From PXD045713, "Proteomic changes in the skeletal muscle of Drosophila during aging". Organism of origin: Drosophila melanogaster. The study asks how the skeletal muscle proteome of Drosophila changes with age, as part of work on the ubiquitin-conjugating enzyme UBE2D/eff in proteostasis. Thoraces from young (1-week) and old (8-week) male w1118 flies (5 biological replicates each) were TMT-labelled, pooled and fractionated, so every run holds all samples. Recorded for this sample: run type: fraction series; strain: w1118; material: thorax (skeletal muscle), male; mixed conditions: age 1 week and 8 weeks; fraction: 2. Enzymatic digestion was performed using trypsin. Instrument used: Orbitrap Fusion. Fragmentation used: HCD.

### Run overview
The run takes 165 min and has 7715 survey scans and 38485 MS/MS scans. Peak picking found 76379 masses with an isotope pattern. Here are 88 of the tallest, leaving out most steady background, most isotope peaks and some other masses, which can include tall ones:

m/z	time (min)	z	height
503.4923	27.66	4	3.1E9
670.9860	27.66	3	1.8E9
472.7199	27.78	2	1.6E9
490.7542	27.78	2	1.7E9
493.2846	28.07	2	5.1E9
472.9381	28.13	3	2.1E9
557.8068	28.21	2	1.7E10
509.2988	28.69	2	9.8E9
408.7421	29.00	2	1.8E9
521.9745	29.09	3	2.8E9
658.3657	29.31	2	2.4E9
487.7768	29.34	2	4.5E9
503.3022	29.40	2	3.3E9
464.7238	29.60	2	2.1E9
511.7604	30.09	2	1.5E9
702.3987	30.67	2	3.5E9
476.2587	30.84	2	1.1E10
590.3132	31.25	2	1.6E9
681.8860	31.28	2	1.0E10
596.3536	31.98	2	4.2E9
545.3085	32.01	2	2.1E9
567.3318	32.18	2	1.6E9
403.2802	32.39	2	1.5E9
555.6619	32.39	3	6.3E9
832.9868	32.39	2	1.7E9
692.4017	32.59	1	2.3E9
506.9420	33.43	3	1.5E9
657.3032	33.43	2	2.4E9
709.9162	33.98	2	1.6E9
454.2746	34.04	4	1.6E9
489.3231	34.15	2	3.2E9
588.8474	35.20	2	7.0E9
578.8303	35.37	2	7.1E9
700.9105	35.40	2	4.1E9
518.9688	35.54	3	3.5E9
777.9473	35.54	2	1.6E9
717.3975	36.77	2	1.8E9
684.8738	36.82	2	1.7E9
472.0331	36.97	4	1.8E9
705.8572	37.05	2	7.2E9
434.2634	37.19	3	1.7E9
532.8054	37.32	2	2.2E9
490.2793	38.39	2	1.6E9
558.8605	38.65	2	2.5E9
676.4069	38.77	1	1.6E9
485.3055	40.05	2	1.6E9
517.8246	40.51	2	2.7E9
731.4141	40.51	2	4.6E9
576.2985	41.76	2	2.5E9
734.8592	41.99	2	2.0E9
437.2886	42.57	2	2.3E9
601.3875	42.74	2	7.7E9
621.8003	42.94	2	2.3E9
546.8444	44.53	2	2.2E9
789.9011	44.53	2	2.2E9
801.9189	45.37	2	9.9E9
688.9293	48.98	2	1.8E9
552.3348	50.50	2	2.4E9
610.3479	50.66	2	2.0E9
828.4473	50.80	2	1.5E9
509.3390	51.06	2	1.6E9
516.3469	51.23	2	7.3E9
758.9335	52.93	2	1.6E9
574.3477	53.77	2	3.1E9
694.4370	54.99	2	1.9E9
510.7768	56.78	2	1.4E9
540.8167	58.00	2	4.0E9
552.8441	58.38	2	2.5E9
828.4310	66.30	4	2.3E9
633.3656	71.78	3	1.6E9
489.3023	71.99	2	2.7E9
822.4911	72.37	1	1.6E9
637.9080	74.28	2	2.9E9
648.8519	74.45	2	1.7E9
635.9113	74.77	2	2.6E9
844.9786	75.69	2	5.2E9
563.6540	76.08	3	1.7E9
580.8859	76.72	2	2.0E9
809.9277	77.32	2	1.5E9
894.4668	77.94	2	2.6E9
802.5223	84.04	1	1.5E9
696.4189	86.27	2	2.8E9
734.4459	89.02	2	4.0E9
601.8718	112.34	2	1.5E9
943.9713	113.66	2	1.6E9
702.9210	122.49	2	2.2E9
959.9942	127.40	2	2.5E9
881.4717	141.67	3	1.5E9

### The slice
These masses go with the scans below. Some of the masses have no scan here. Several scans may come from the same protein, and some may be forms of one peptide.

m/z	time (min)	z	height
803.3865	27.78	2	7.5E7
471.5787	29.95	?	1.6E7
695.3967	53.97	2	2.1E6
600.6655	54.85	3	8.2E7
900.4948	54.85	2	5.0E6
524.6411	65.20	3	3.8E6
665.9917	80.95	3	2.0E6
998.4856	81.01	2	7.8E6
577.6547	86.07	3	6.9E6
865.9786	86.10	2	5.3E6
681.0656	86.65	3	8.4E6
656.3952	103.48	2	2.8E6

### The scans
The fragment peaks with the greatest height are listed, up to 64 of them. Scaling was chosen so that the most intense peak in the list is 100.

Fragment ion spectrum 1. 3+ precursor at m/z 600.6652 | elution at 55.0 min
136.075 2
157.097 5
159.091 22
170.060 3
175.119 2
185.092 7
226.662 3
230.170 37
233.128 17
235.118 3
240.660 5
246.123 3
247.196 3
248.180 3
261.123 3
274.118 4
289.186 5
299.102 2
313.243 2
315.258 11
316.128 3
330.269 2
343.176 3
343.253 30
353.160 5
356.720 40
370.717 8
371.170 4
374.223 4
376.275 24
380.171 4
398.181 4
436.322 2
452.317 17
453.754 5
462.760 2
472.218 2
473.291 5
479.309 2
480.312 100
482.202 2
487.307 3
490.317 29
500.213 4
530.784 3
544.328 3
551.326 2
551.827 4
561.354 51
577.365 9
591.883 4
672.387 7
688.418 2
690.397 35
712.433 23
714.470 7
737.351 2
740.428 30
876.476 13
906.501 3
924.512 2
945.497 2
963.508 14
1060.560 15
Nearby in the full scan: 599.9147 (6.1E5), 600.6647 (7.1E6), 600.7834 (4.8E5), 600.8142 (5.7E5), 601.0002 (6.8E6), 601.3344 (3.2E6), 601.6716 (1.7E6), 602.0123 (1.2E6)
Assigned peaks:
- 376.275: y1 +K(tmt)
- 490.317: y2 +N
- 561.354: y3 +A
- 690.397: y4 +E
- 876.476: y5 +W
- 963.508: y6 +S
- 1060.560: y7 +P
- 530.784: y7++
- 343.253: b1 +(tmt)-L
- 480.312: b2 +H
- 240.660: b2++
- 577.365: b3 +P
- 289.186: b3++
- 740.428: b4 +Y
- 370.717: b4++
- 924.512: b6 +PS
- 462.760: b6++
- 473.291: y2-NH3
- 544.328: y3-NH3
- 672.387: y4-H2O
- 945.497: y6-H2O
- 906.501: b6-H2O
- 453.754: b6-H2O++
- 315.258: a1
- 452.317: a2
- 712.433: a4
- 157.097: internal-PS-CO
- 185.092: internal-PS
- 233.128: internal-PY-CO
- 235.118: internal-HP
- 246.123: internal-SW-CO
- 261.123: internal-PY
- 274.118: internal-SW
- 316.128: internal-WE
- 353.160: internal-PSW-H2O
- 371.170: internal-PSW
- 398.181: internal-HPY
- 500.213: internal-PSWE
- 136.075: immonium Y
- 159.091: immonium W
- 230.170: whole tag
Plausible peptides:
#1 (tmt)-LHPYPSWEANK(tmt) (confidence 0.99)
Source protein: Protein yellow (yellow-c, Q9VJQ3)

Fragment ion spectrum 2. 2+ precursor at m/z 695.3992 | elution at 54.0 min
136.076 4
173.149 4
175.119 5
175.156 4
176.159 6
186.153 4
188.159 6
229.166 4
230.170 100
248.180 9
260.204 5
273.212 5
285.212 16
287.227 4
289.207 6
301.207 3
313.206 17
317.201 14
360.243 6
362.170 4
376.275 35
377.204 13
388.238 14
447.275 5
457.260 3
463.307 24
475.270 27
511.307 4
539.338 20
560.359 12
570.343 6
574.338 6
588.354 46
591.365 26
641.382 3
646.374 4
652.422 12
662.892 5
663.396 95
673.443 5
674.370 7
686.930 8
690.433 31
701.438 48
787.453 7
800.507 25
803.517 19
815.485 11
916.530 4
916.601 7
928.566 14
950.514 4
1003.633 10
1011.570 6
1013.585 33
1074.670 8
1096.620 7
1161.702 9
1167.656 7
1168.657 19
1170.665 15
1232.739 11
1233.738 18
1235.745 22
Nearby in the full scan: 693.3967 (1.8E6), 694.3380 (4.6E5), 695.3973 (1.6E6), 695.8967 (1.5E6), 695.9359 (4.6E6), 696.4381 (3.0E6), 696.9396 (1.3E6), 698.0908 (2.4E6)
Assigned peaks:
- 376.275: y1 +K(tmt)
- 539.338: y2 +Y
- 652.422: y3 +L
- 815.485: y4 +Y
- 916.530: y5 +T
- 1013.585: y6 +P
- 377.204: b1 +(tmt)-M(ox)
- 511.307: b3-CH4SO
- 674.370: b4-CH4SO
- 787.453: b5-CH4SO
- 950.514: b6-CH4SO
- 663.396: precursor-CH4SO++
- 136.076: immonium Y
- 230.170: whole tag
Plausible peptides:
#1 (tmt)-M(ox)PTYLYK(tmt) (confidence 0.90)
Source protein: Protein yellow (yellow-c, Q9VJQ3)

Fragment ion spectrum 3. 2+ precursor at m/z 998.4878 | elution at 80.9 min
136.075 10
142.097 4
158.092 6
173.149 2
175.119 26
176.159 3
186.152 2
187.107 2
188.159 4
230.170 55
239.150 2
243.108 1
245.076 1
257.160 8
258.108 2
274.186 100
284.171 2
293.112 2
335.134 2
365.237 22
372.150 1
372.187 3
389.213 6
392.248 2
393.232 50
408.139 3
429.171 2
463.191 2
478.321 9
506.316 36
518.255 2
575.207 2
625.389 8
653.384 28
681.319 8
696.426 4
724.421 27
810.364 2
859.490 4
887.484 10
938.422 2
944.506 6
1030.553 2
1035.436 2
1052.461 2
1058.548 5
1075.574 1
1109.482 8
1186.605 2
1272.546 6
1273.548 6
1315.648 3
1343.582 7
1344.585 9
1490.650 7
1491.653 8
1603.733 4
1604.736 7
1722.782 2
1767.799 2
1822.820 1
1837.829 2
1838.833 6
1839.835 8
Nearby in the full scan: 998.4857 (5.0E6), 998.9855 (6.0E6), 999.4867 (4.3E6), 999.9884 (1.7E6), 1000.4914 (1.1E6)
Assigned peaks:
- 175.119: y1 +R
- 274.186: y2 +V
- 389.213: y3 +D
- 518.255: y4 +E
- 681.319: y5 +Y
- 810.364: y6 +E
- 938.422: y7 +Q
- 1052.461: y8 +N
- 1109.482: y9 +G
- 1272.546: y10 +Y
- 1343.582: y11 +A
- 1490.650: y12 +F
- 1603.733: y13 +L
- 393.232: b1 +(tmt)-Y
- 506.316: b2 +L
- 653.384: b3 +F
- 724.421: b4 +A
- 887.484: b5 +Y
- 944.506: b6 +G
- 1058.548: b7 +N
- 1186.605: b8 +Q
- 1315.648: b9 +E
- 1722.782: b12 +YED
- 158.092: y1-NH3
- 257.160: y2-NH3
- 372.187: y3-NH3
- 1035.436: y8-NH3
- 365.237: a1
- 478.321: a2
- 625.389: a3
- 696.426: a4
- 859.490: a5
- 1030.553: a7
- 243.108: internal-NQ
- 245.076: internal-ED
- 258.108: internal-QE
- 293.112: internal-EY
- 335.134: internal-YGN
- 372.150: internal-NQE
- 408.139: internal-YED
- 429.171: internal-GNQE
- 463.191: internal-YGNQ
- 136.075: immonium Y
- 230.170: whole tag
- 1273.548: y10 M+1
- 1344.585: y11 M+1
- 1491.653: y12 M+1
- 1604.736: y13 M+1
Plausible peptides:
#1 (tmt)-YLFAYGNQEYEDVR (confidence 0.99)
Source protein: Glutathione S-transferase S1 (GstS1, P41043)

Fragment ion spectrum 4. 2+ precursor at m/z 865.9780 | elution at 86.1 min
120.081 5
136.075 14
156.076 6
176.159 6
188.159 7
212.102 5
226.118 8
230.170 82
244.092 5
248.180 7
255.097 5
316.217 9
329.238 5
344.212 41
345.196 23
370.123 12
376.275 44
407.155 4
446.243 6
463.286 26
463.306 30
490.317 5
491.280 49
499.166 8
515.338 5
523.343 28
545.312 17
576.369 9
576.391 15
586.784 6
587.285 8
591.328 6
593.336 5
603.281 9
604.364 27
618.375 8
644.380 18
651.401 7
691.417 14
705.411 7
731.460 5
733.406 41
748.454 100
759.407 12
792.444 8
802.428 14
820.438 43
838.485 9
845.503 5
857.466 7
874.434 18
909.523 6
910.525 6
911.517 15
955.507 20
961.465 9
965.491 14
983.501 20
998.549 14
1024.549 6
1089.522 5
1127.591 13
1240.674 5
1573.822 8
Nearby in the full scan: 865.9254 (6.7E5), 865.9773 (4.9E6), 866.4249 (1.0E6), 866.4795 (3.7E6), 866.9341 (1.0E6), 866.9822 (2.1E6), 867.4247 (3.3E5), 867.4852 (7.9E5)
Assigned peaks:
- 376.275: y1 +K(tmt)
- 523.343: y2 +F
- 651.401: y3 +Q
- 748.454: y4 +P
- 911.517: y5 +Y
- 998.549: y6 +S
- 1127.591: y7 +E
- 1240.674: y8 +I
- 344.212: b1 +(tmt)-N
- 491.280: b2 +F
- 604.364: b3 +I
- 733.406: b4 +E
- 820.438: b5 +S
- 983.501: b6 +Y
- 802.428: b5-H2O
- 965.491: b6-H2O
- 316.217: a1
- 463.286: a2
- 576.369: a3
- 705.411: a4
- 792.444: a5
- 955.507: a6
- 857.466: precursor-NH3++
- 226.118: internal-PQ
- 120.081: immonium F
- 136.075: immonium Y
- 230.170: whole tag
Plausible peptides:
#1 (tmt)-NFIESYPQFK(tmt) (confidence 0.99)
Source protein: Vacuolar protein sorting-associated protein 45 (Vps45, Q9VHB5)

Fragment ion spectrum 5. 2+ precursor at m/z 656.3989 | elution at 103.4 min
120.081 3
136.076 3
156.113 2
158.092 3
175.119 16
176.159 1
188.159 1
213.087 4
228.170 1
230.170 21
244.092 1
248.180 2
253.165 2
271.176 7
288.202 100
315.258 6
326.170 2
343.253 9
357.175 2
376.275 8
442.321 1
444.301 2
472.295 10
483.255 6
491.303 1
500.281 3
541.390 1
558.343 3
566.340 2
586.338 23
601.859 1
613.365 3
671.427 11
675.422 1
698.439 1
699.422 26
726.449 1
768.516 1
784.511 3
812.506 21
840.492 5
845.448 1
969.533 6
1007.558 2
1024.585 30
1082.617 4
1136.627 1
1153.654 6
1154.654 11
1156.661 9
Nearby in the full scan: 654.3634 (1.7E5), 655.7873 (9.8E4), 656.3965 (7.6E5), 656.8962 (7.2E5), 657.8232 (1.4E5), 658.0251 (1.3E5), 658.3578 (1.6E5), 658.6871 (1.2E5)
Assigned peaks:
- 175.119: y1 +R
- 288.202: y2 +L
- 500.281: y4 +PD
- 613.365: y5 +L
- 726.449: y6 +I
- 840.492: y7 +N
- 969.533: y8 +E
- 343.253: b1 +(tmt)-L
- 472.295: b2 +E
- 586.338: b3 +N
- 699.422: b4 +I
- 812.506: b5 +L
- 1024.585: b7 +PD
- 158.092: y1-NH3
- 271.176: y2-NH3
- 483.255: y4-NH3
- 1007.558: b7-NH3
- 315.258: a1
- 444.301: a2
- 558.343: a3
- 671.427: a4
- 784.511: a5
- 213.087: internal-PD
- 244.092: internal-EN
- 326.170: internal-LPD
- 357.175: internal-ENI
- 230.170: whole tag
Plausible peptides:
#1 (tmt)-LENILPDLR (confidence 0.90)
Source protein: UBX domain-containing protein 7 (CG8892-RC, C8VV52)

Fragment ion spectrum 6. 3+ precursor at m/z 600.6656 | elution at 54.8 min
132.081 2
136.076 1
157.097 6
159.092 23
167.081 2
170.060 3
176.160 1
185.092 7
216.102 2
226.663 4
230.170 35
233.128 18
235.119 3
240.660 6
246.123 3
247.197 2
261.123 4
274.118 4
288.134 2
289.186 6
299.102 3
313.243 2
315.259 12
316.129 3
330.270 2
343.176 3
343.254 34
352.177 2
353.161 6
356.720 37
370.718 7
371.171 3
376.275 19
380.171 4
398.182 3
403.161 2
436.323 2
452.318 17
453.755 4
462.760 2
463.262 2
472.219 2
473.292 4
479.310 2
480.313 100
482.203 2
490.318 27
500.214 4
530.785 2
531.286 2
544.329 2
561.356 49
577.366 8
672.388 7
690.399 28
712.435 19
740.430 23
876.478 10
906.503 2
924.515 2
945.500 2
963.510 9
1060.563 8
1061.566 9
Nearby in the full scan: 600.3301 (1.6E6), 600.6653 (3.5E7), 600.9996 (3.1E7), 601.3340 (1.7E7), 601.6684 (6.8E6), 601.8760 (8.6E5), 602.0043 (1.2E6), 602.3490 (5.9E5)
Same precursor as scan 1 and at about the same time. Shared peaks include that scan's y1, y2, y3, y4, y5, y6, y7 and y7++.
Assigned peaks:
- 376.275: y1 +K(tmt)
- 490.318: y2 +N
- 561.356: y3 +A
- 690.399: y4 +E
- 876.478: y5 +W
- 963.510: y6 +S
- 1060.563: y7 +P
- 530.785: y7++
- 343.254: b1 +(tmt)-L
- 480.313: b2 +H
- 240.660: b2++
- 577.366: b3 +P
- 289.186: b3++
- 740.430: b4 +Y
- 370.718: b4++
- 924.515: b6 +PS
- 462.760: b6++
- 473.292: y2-NH3
- 544.329: y3-NH3
- 672.388: y4-H2O
- 945.500: y6-H2O
- 906.503: b6-H2O
- 453.755: b6-H2O++
- 315.259: a1
- 452.318: a2
- 712.435: a4
- 157.097: internal-PS-CO
- 167.081: internal-PS-H2O
- 185.092: internal-PS
- 233.128: internal-PY-CO
- 235.119: internal-HP
- 246.123: internal-SW-CO
- 261.123: internal-PY
- 274.118: internal-SW
- 288.134: internal-WE-CO
- 316.129: internal-WE
- 353.161: internal-PSW-H2O
- 371.171: internal-PSW
- 398.182: internal-HPY
- 403.161: internal-SWE
- 500.214: internal-PSWE
- 136.076: immonium Y
- 159.092: immonium W
- 230.170: whole tag
- 463.262: b6++ M+1
- 531.286: y7++ M+1
- 1061.566: y7 M+1
Plausible peptides:
#1 (tmt)-LHPYPSWEANK(tmt) (confidence 0.99)
Source protein: Protein yellow (yellow-c, Q9VJQ3)

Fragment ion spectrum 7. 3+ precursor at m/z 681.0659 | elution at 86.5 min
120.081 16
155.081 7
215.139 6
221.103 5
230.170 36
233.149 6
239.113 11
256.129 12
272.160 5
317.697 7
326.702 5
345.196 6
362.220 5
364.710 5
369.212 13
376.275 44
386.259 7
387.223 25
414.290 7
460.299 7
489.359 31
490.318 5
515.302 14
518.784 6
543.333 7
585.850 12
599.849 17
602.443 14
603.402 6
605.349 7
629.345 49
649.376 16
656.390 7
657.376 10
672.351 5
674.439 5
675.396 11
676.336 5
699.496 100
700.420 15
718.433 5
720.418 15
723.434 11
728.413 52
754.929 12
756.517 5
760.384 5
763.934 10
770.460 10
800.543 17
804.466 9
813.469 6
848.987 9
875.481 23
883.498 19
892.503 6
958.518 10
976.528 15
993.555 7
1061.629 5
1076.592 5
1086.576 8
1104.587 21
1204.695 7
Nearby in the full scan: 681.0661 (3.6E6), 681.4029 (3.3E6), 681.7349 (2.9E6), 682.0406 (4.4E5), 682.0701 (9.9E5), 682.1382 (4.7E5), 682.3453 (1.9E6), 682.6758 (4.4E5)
Assigned peaks:
- 376.275: y1 +K(tmt)
- 489.359: y2 +L
- 602.443: y3 +L
- 699.496: y4 +P
- 800.543: y5 +T
- 386.259: b2 +(tmt)-GV
- 515.302: b3 +E
- 629.345: b4 +N
- 728.413: b5 +V
- 875.481: b6 +F
- 976.528: b7 +T
- 1104.587: b8 +Q
- 460.299: y6-H2O++
- 958.518: b7-H2O
- 1086.576: b8-H2O
- 700.420: a5
- 1076.592: a8
- 675.396: precursor-NH3+++
- 221.103: internal-HT-H2O
- 239.113: internal-HT
- 120.081: immonium F
- 230.170: whole tag
Plausible peptides:
#1 (tmt)-GVENVFTQHTPLLK(tmt) (confidence 0.99)
Source protein: Vacuolar protein sorting-associated protein 45 (Vps45, Q9VHB5)

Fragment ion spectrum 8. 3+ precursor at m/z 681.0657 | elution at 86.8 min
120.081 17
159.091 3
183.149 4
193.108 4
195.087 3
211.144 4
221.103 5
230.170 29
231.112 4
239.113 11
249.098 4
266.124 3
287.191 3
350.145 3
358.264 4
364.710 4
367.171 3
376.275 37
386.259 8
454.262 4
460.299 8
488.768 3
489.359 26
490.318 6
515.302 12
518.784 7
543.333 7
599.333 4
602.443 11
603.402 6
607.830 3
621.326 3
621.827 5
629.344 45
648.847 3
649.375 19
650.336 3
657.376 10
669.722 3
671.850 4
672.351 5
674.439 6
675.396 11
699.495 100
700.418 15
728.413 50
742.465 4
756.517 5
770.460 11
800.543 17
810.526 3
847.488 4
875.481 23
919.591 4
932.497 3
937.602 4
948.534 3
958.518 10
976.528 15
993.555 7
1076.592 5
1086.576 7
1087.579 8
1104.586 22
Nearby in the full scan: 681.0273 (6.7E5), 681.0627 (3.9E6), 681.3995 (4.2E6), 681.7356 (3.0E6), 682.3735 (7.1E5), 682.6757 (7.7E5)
The same precursor as scan 7 and at about the same time. Shared peaks include scan 7's b6, b7, b8, y1, y2, y3, y4 and y5.
Assigned peaks:
- 376.275: y1 +K(tmt)
- 489.359: y2 +L
- 602.443: y3 +L
- 699.495: y4 +P
- 800.543: y5 +T
- 937.602: y6 +H
- 287.191: b1 +(tmt)-G
- 386.259: b2 +V
- 515.302: b3 +E
- 629.344: b4 +N
- 728.413: b5 +V
- 875.481: b6 +F
- 976.528: b7 +T
- 1104.586: b8 +Q
- 621.326: b9++ +H
- 671.850: b10++ +T
- 919.591: y6-H2O
- 460.299: y6-H2O++
- 958.518: b7-H2O
- 1086.576: b8-H2O
- 358.264: a2
- 700.418: a5
- 847.488: a6
- 948.534: a7
- 1076.592: a8
- 675.396: precursor-NH3+++
- 183.149: internal-PL-CO
- 211.144: internal-PL
- 221.103: internal-HT-H2O
- 239.113: internal-HT
- 266.124: internal-QH
- 367.171: internal-TQH
- 120.081: immonium F
- 230.170: whole tag
- 672.351: b10++ M+1
- 1087.579: b8-H2O M+1
Plausible peptides:
#1 (tmt)-GVENVFTQHTPLLK(tmt) (confidence 0.99)
Source protein: Vacuolar protein sorting-associated protein 45 (Vps45, Q9VHB5)

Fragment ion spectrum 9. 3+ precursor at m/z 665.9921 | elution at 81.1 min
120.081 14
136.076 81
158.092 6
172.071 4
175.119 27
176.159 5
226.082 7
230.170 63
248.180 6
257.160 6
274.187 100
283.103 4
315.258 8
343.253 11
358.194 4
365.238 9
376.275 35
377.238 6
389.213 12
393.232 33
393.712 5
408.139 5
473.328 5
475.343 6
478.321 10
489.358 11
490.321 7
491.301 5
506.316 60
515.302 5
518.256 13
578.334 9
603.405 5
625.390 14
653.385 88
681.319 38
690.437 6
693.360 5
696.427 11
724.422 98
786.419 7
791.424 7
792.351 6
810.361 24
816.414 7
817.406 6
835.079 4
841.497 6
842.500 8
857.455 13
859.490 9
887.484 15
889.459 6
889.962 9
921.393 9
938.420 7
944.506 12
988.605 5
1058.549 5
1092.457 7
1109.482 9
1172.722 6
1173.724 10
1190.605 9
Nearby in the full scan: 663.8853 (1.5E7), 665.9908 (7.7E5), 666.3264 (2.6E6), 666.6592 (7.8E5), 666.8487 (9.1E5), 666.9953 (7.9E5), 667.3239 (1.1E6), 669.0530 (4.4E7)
The same neutral mass as scan 3, at another charge and at about the same time. The peaks in common include scan 3's y1, y2, y3, y4, y5, y6, y7 and y9.
Assigned peaks:
- 175.119: y1 +R
- 274.187: y2 +V
- 389.213: y3 +D
- 518.256: y4 +E
- 681.319: y5 +Y
- 810.361: y6 +E
- 938.420: y7 +Q
- 1109.482: y9 +GN
- 393.232: b1 +(tmt)-Y
- 506.316: b2 +L
- 653.385: b3 +F
- 724.422: b4 +A
- 887.484: b5 +Y
- 944.506: b6 +G
- 1058.549: b7 +N
- 158.092: y1-NH3
- 257.160: y2-NH3
- 792.351: y6-H2O
- 921.393: y7-NH3
- 1092.457: y9-NH3
- 365.238: a1
- 478.321: a2
- 625.390: a3
- 696.427: a4
- 859.490: a5
- 172.071: internal-GN
- 408.139: internal-YED
- 120.081: immonium F
- 136.076: immonium Y
- 230.170: whole tag
Plausible peptides:
#1 (tmt)-YLFAYGNQEYEDVR (confidence 0.99)
Source protein: Glutathione S-transferase S1 (GstS1, P41043)

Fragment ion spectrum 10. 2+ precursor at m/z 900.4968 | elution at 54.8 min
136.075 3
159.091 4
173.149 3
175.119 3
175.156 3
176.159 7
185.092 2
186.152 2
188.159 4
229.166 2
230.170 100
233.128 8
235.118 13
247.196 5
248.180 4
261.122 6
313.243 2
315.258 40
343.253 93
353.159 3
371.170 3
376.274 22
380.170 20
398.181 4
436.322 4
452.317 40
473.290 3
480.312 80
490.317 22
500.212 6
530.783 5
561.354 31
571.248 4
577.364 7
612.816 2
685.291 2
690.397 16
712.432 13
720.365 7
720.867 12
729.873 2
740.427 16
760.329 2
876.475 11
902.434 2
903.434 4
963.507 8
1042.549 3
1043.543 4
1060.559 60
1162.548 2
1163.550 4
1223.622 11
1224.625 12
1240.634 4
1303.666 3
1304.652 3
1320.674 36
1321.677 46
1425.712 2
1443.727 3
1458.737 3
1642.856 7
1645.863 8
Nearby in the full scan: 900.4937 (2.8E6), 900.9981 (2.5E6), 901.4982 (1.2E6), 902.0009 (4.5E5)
Same neutral mass as scan 6, at another charge and at about the same time. Recurring here: that scan's y1, y2, y3, y4, y5, y6, y7 and y7++.
Assigned peaks:
- 376.274: y1 +K(tmt)
- 490.317: y2 +N
- 561.354: y3 +A
- 690.397: y4 +E
- 876.475: y5 +W
- 963.507: y6 +S
- 1060.559: y7 +P
- 530.783: y7++
- 1223.622: y8 +Y
- 1320.674: y9 +P
- 343.253: b1 +(tmt)-L
- 480.312: b2 +H
- 577.364: b3 +P
- 740.427: b4 +Y
- 473.290: y2-NH3
- 1042.549: y7-H2O
- 720.365: y10-H2O++
- 315.258: a1
- 452.317: a2
- 712.432: a4
- 185.092: internal-PS
- 233.128: internal-PY-CO
- 235.118: internal-HP
- 261.122: internal-PY
- 353.159: internal-PSW-H2O
- 371.170: internal-PSW
- 398.181: internal-HPY
- 500.212: internal-PSWE
- 571.248: internal-PSWEA
- 685.291: internal-PSWEAN
- 760.329: internal-PYPSWE
- 136.075: immonium Y
- 159.091: immonium W
- 230.170: whole tag
- 720.867: y10-H2O++ M+1
- 1224.625: y8 M+1
- 1321.677: y9 M+1
Plausible peptides:
#1 (tmt)-LHPYPSWEANK(tmt) (confidence 0.99)
Source protein: Protein yellow (yellow-c, Q9VJQ3)

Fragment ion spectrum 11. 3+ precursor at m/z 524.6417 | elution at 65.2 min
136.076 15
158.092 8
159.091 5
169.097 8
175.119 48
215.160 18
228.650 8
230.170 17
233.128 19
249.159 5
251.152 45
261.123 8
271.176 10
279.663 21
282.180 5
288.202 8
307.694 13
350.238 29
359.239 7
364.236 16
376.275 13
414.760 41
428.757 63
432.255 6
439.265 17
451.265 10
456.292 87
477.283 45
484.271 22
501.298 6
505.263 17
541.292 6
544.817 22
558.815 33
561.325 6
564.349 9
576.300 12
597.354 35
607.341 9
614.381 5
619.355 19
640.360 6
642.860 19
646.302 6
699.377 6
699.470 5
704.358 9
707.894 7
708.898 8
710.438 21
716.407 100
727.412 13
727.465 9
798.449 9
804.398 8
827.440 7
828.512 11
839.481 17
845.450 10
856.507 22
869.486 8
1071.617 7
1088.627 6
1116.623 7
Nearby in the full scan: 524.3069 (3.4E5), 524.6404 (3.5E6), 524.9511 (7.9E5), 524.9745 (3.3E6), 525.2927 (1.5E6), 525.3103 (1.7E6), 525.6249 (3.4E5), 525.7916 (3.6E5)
Assigned peaks:
- 175.119: y1 +R
- 288.202: y2 +L
- 359.239: y3 +A
- 456.292: y4 +P
- 228.650: y4++
- 619.355: y5 +Y
- 716.407: y6 +P
- 845.450: y7 +E
- 1071.617: y9 +LL
- 501.298: b2 +(tmt)-RD
- 251.152: b2++
- 614.381: b3 +L
- 307.694: b3++
- 727.465: b4 +L
- 364.236: b4++
- 856.507: b5 +E
- 428.757: b5++
- 477.283: b6++ +P
- 1116.623: b7 +Y
- 558.815: b7++
- 607.341: b8++ +P
- 642.860: b9++ +A
- 158.092: y1-NH3
- 271.176: y2-NH3
- 439.265: y4-NH3
- 699.377: y6-NH3
- 827.440: y7-H2O
- 484.271: b2-NH3
- 597.354: b3-NH3
- 710.438: b4-NH3
- 839.481: b5-NH3
- 699.470: a4
- 828.512: a5
- 1088.627: a7
- 169.097: internal-PA
- 233.128: internal-PY-CO
- 261.123: internal-PY
- 282.180: internal-PAL
- 136.076: immonium Y
- 230.170: whole tag
Plausible peptides:
#1 (tmt)-RDLLEPYPALR (confidence 0.99)
Source protein: Glutathione S-transferase S1 (GstS1, P41043)

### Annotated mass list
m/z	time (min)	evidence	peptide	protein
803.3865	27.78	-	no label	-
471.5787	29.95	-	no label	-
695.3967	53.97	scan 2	(tmt)-M(ox)PTYLYK(tmt)	yellow-c
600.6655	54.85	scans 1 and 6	(tmt)-LHPYPSWEANK(tmt)	yellow-c
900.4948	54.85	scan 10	(tmt)-LHPYPSWEANK(tmt)	yellow-c
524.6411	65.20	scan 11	(tmt)-RDLLEPYPALR	GstS1
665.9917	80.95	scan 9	(tmt)-YLFAYGNQEYEDVR	GstS1
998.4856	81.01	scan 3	(tmt)-YLFAYGNQEYEDVR	GstS1
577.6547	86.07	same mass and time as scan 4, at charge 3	(tmt)-NFIESYPQFK(tmt)	Vps45
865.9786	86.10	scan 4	(tmt)-NFIESYPQFK(tmt)	Vps45
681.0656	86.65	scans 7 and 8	(tmt)-GVENVFTQHTPLLK(tmt)	Vps45
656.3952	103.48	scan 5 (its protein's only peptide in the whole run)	(tmt)-LENILPDLR	UBX domain-containing protein 7 (C8VV52) (rests on one peptide)

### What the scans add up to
- Scans 1, 2, 6 and 10: 2 peptides of Protein yellow (yellow-c, Q9VJQ3). These scans cover residues 101-111 and 405-411 of its 438 residues.
- Scans 3, 9 and 11: 2 peptides of Glutathione S-transferase S1 (GstS1, P41043). These scans cover residues 66-79 and 215-225 of its 249 residues.
- Scans 4, 7 and 8: 2 peptides of Vacuolar protein sorting-associated protein 45 (Vps45, Q9VHB5). These scans cover residues 316-325 and 461-474 of its 574 residues.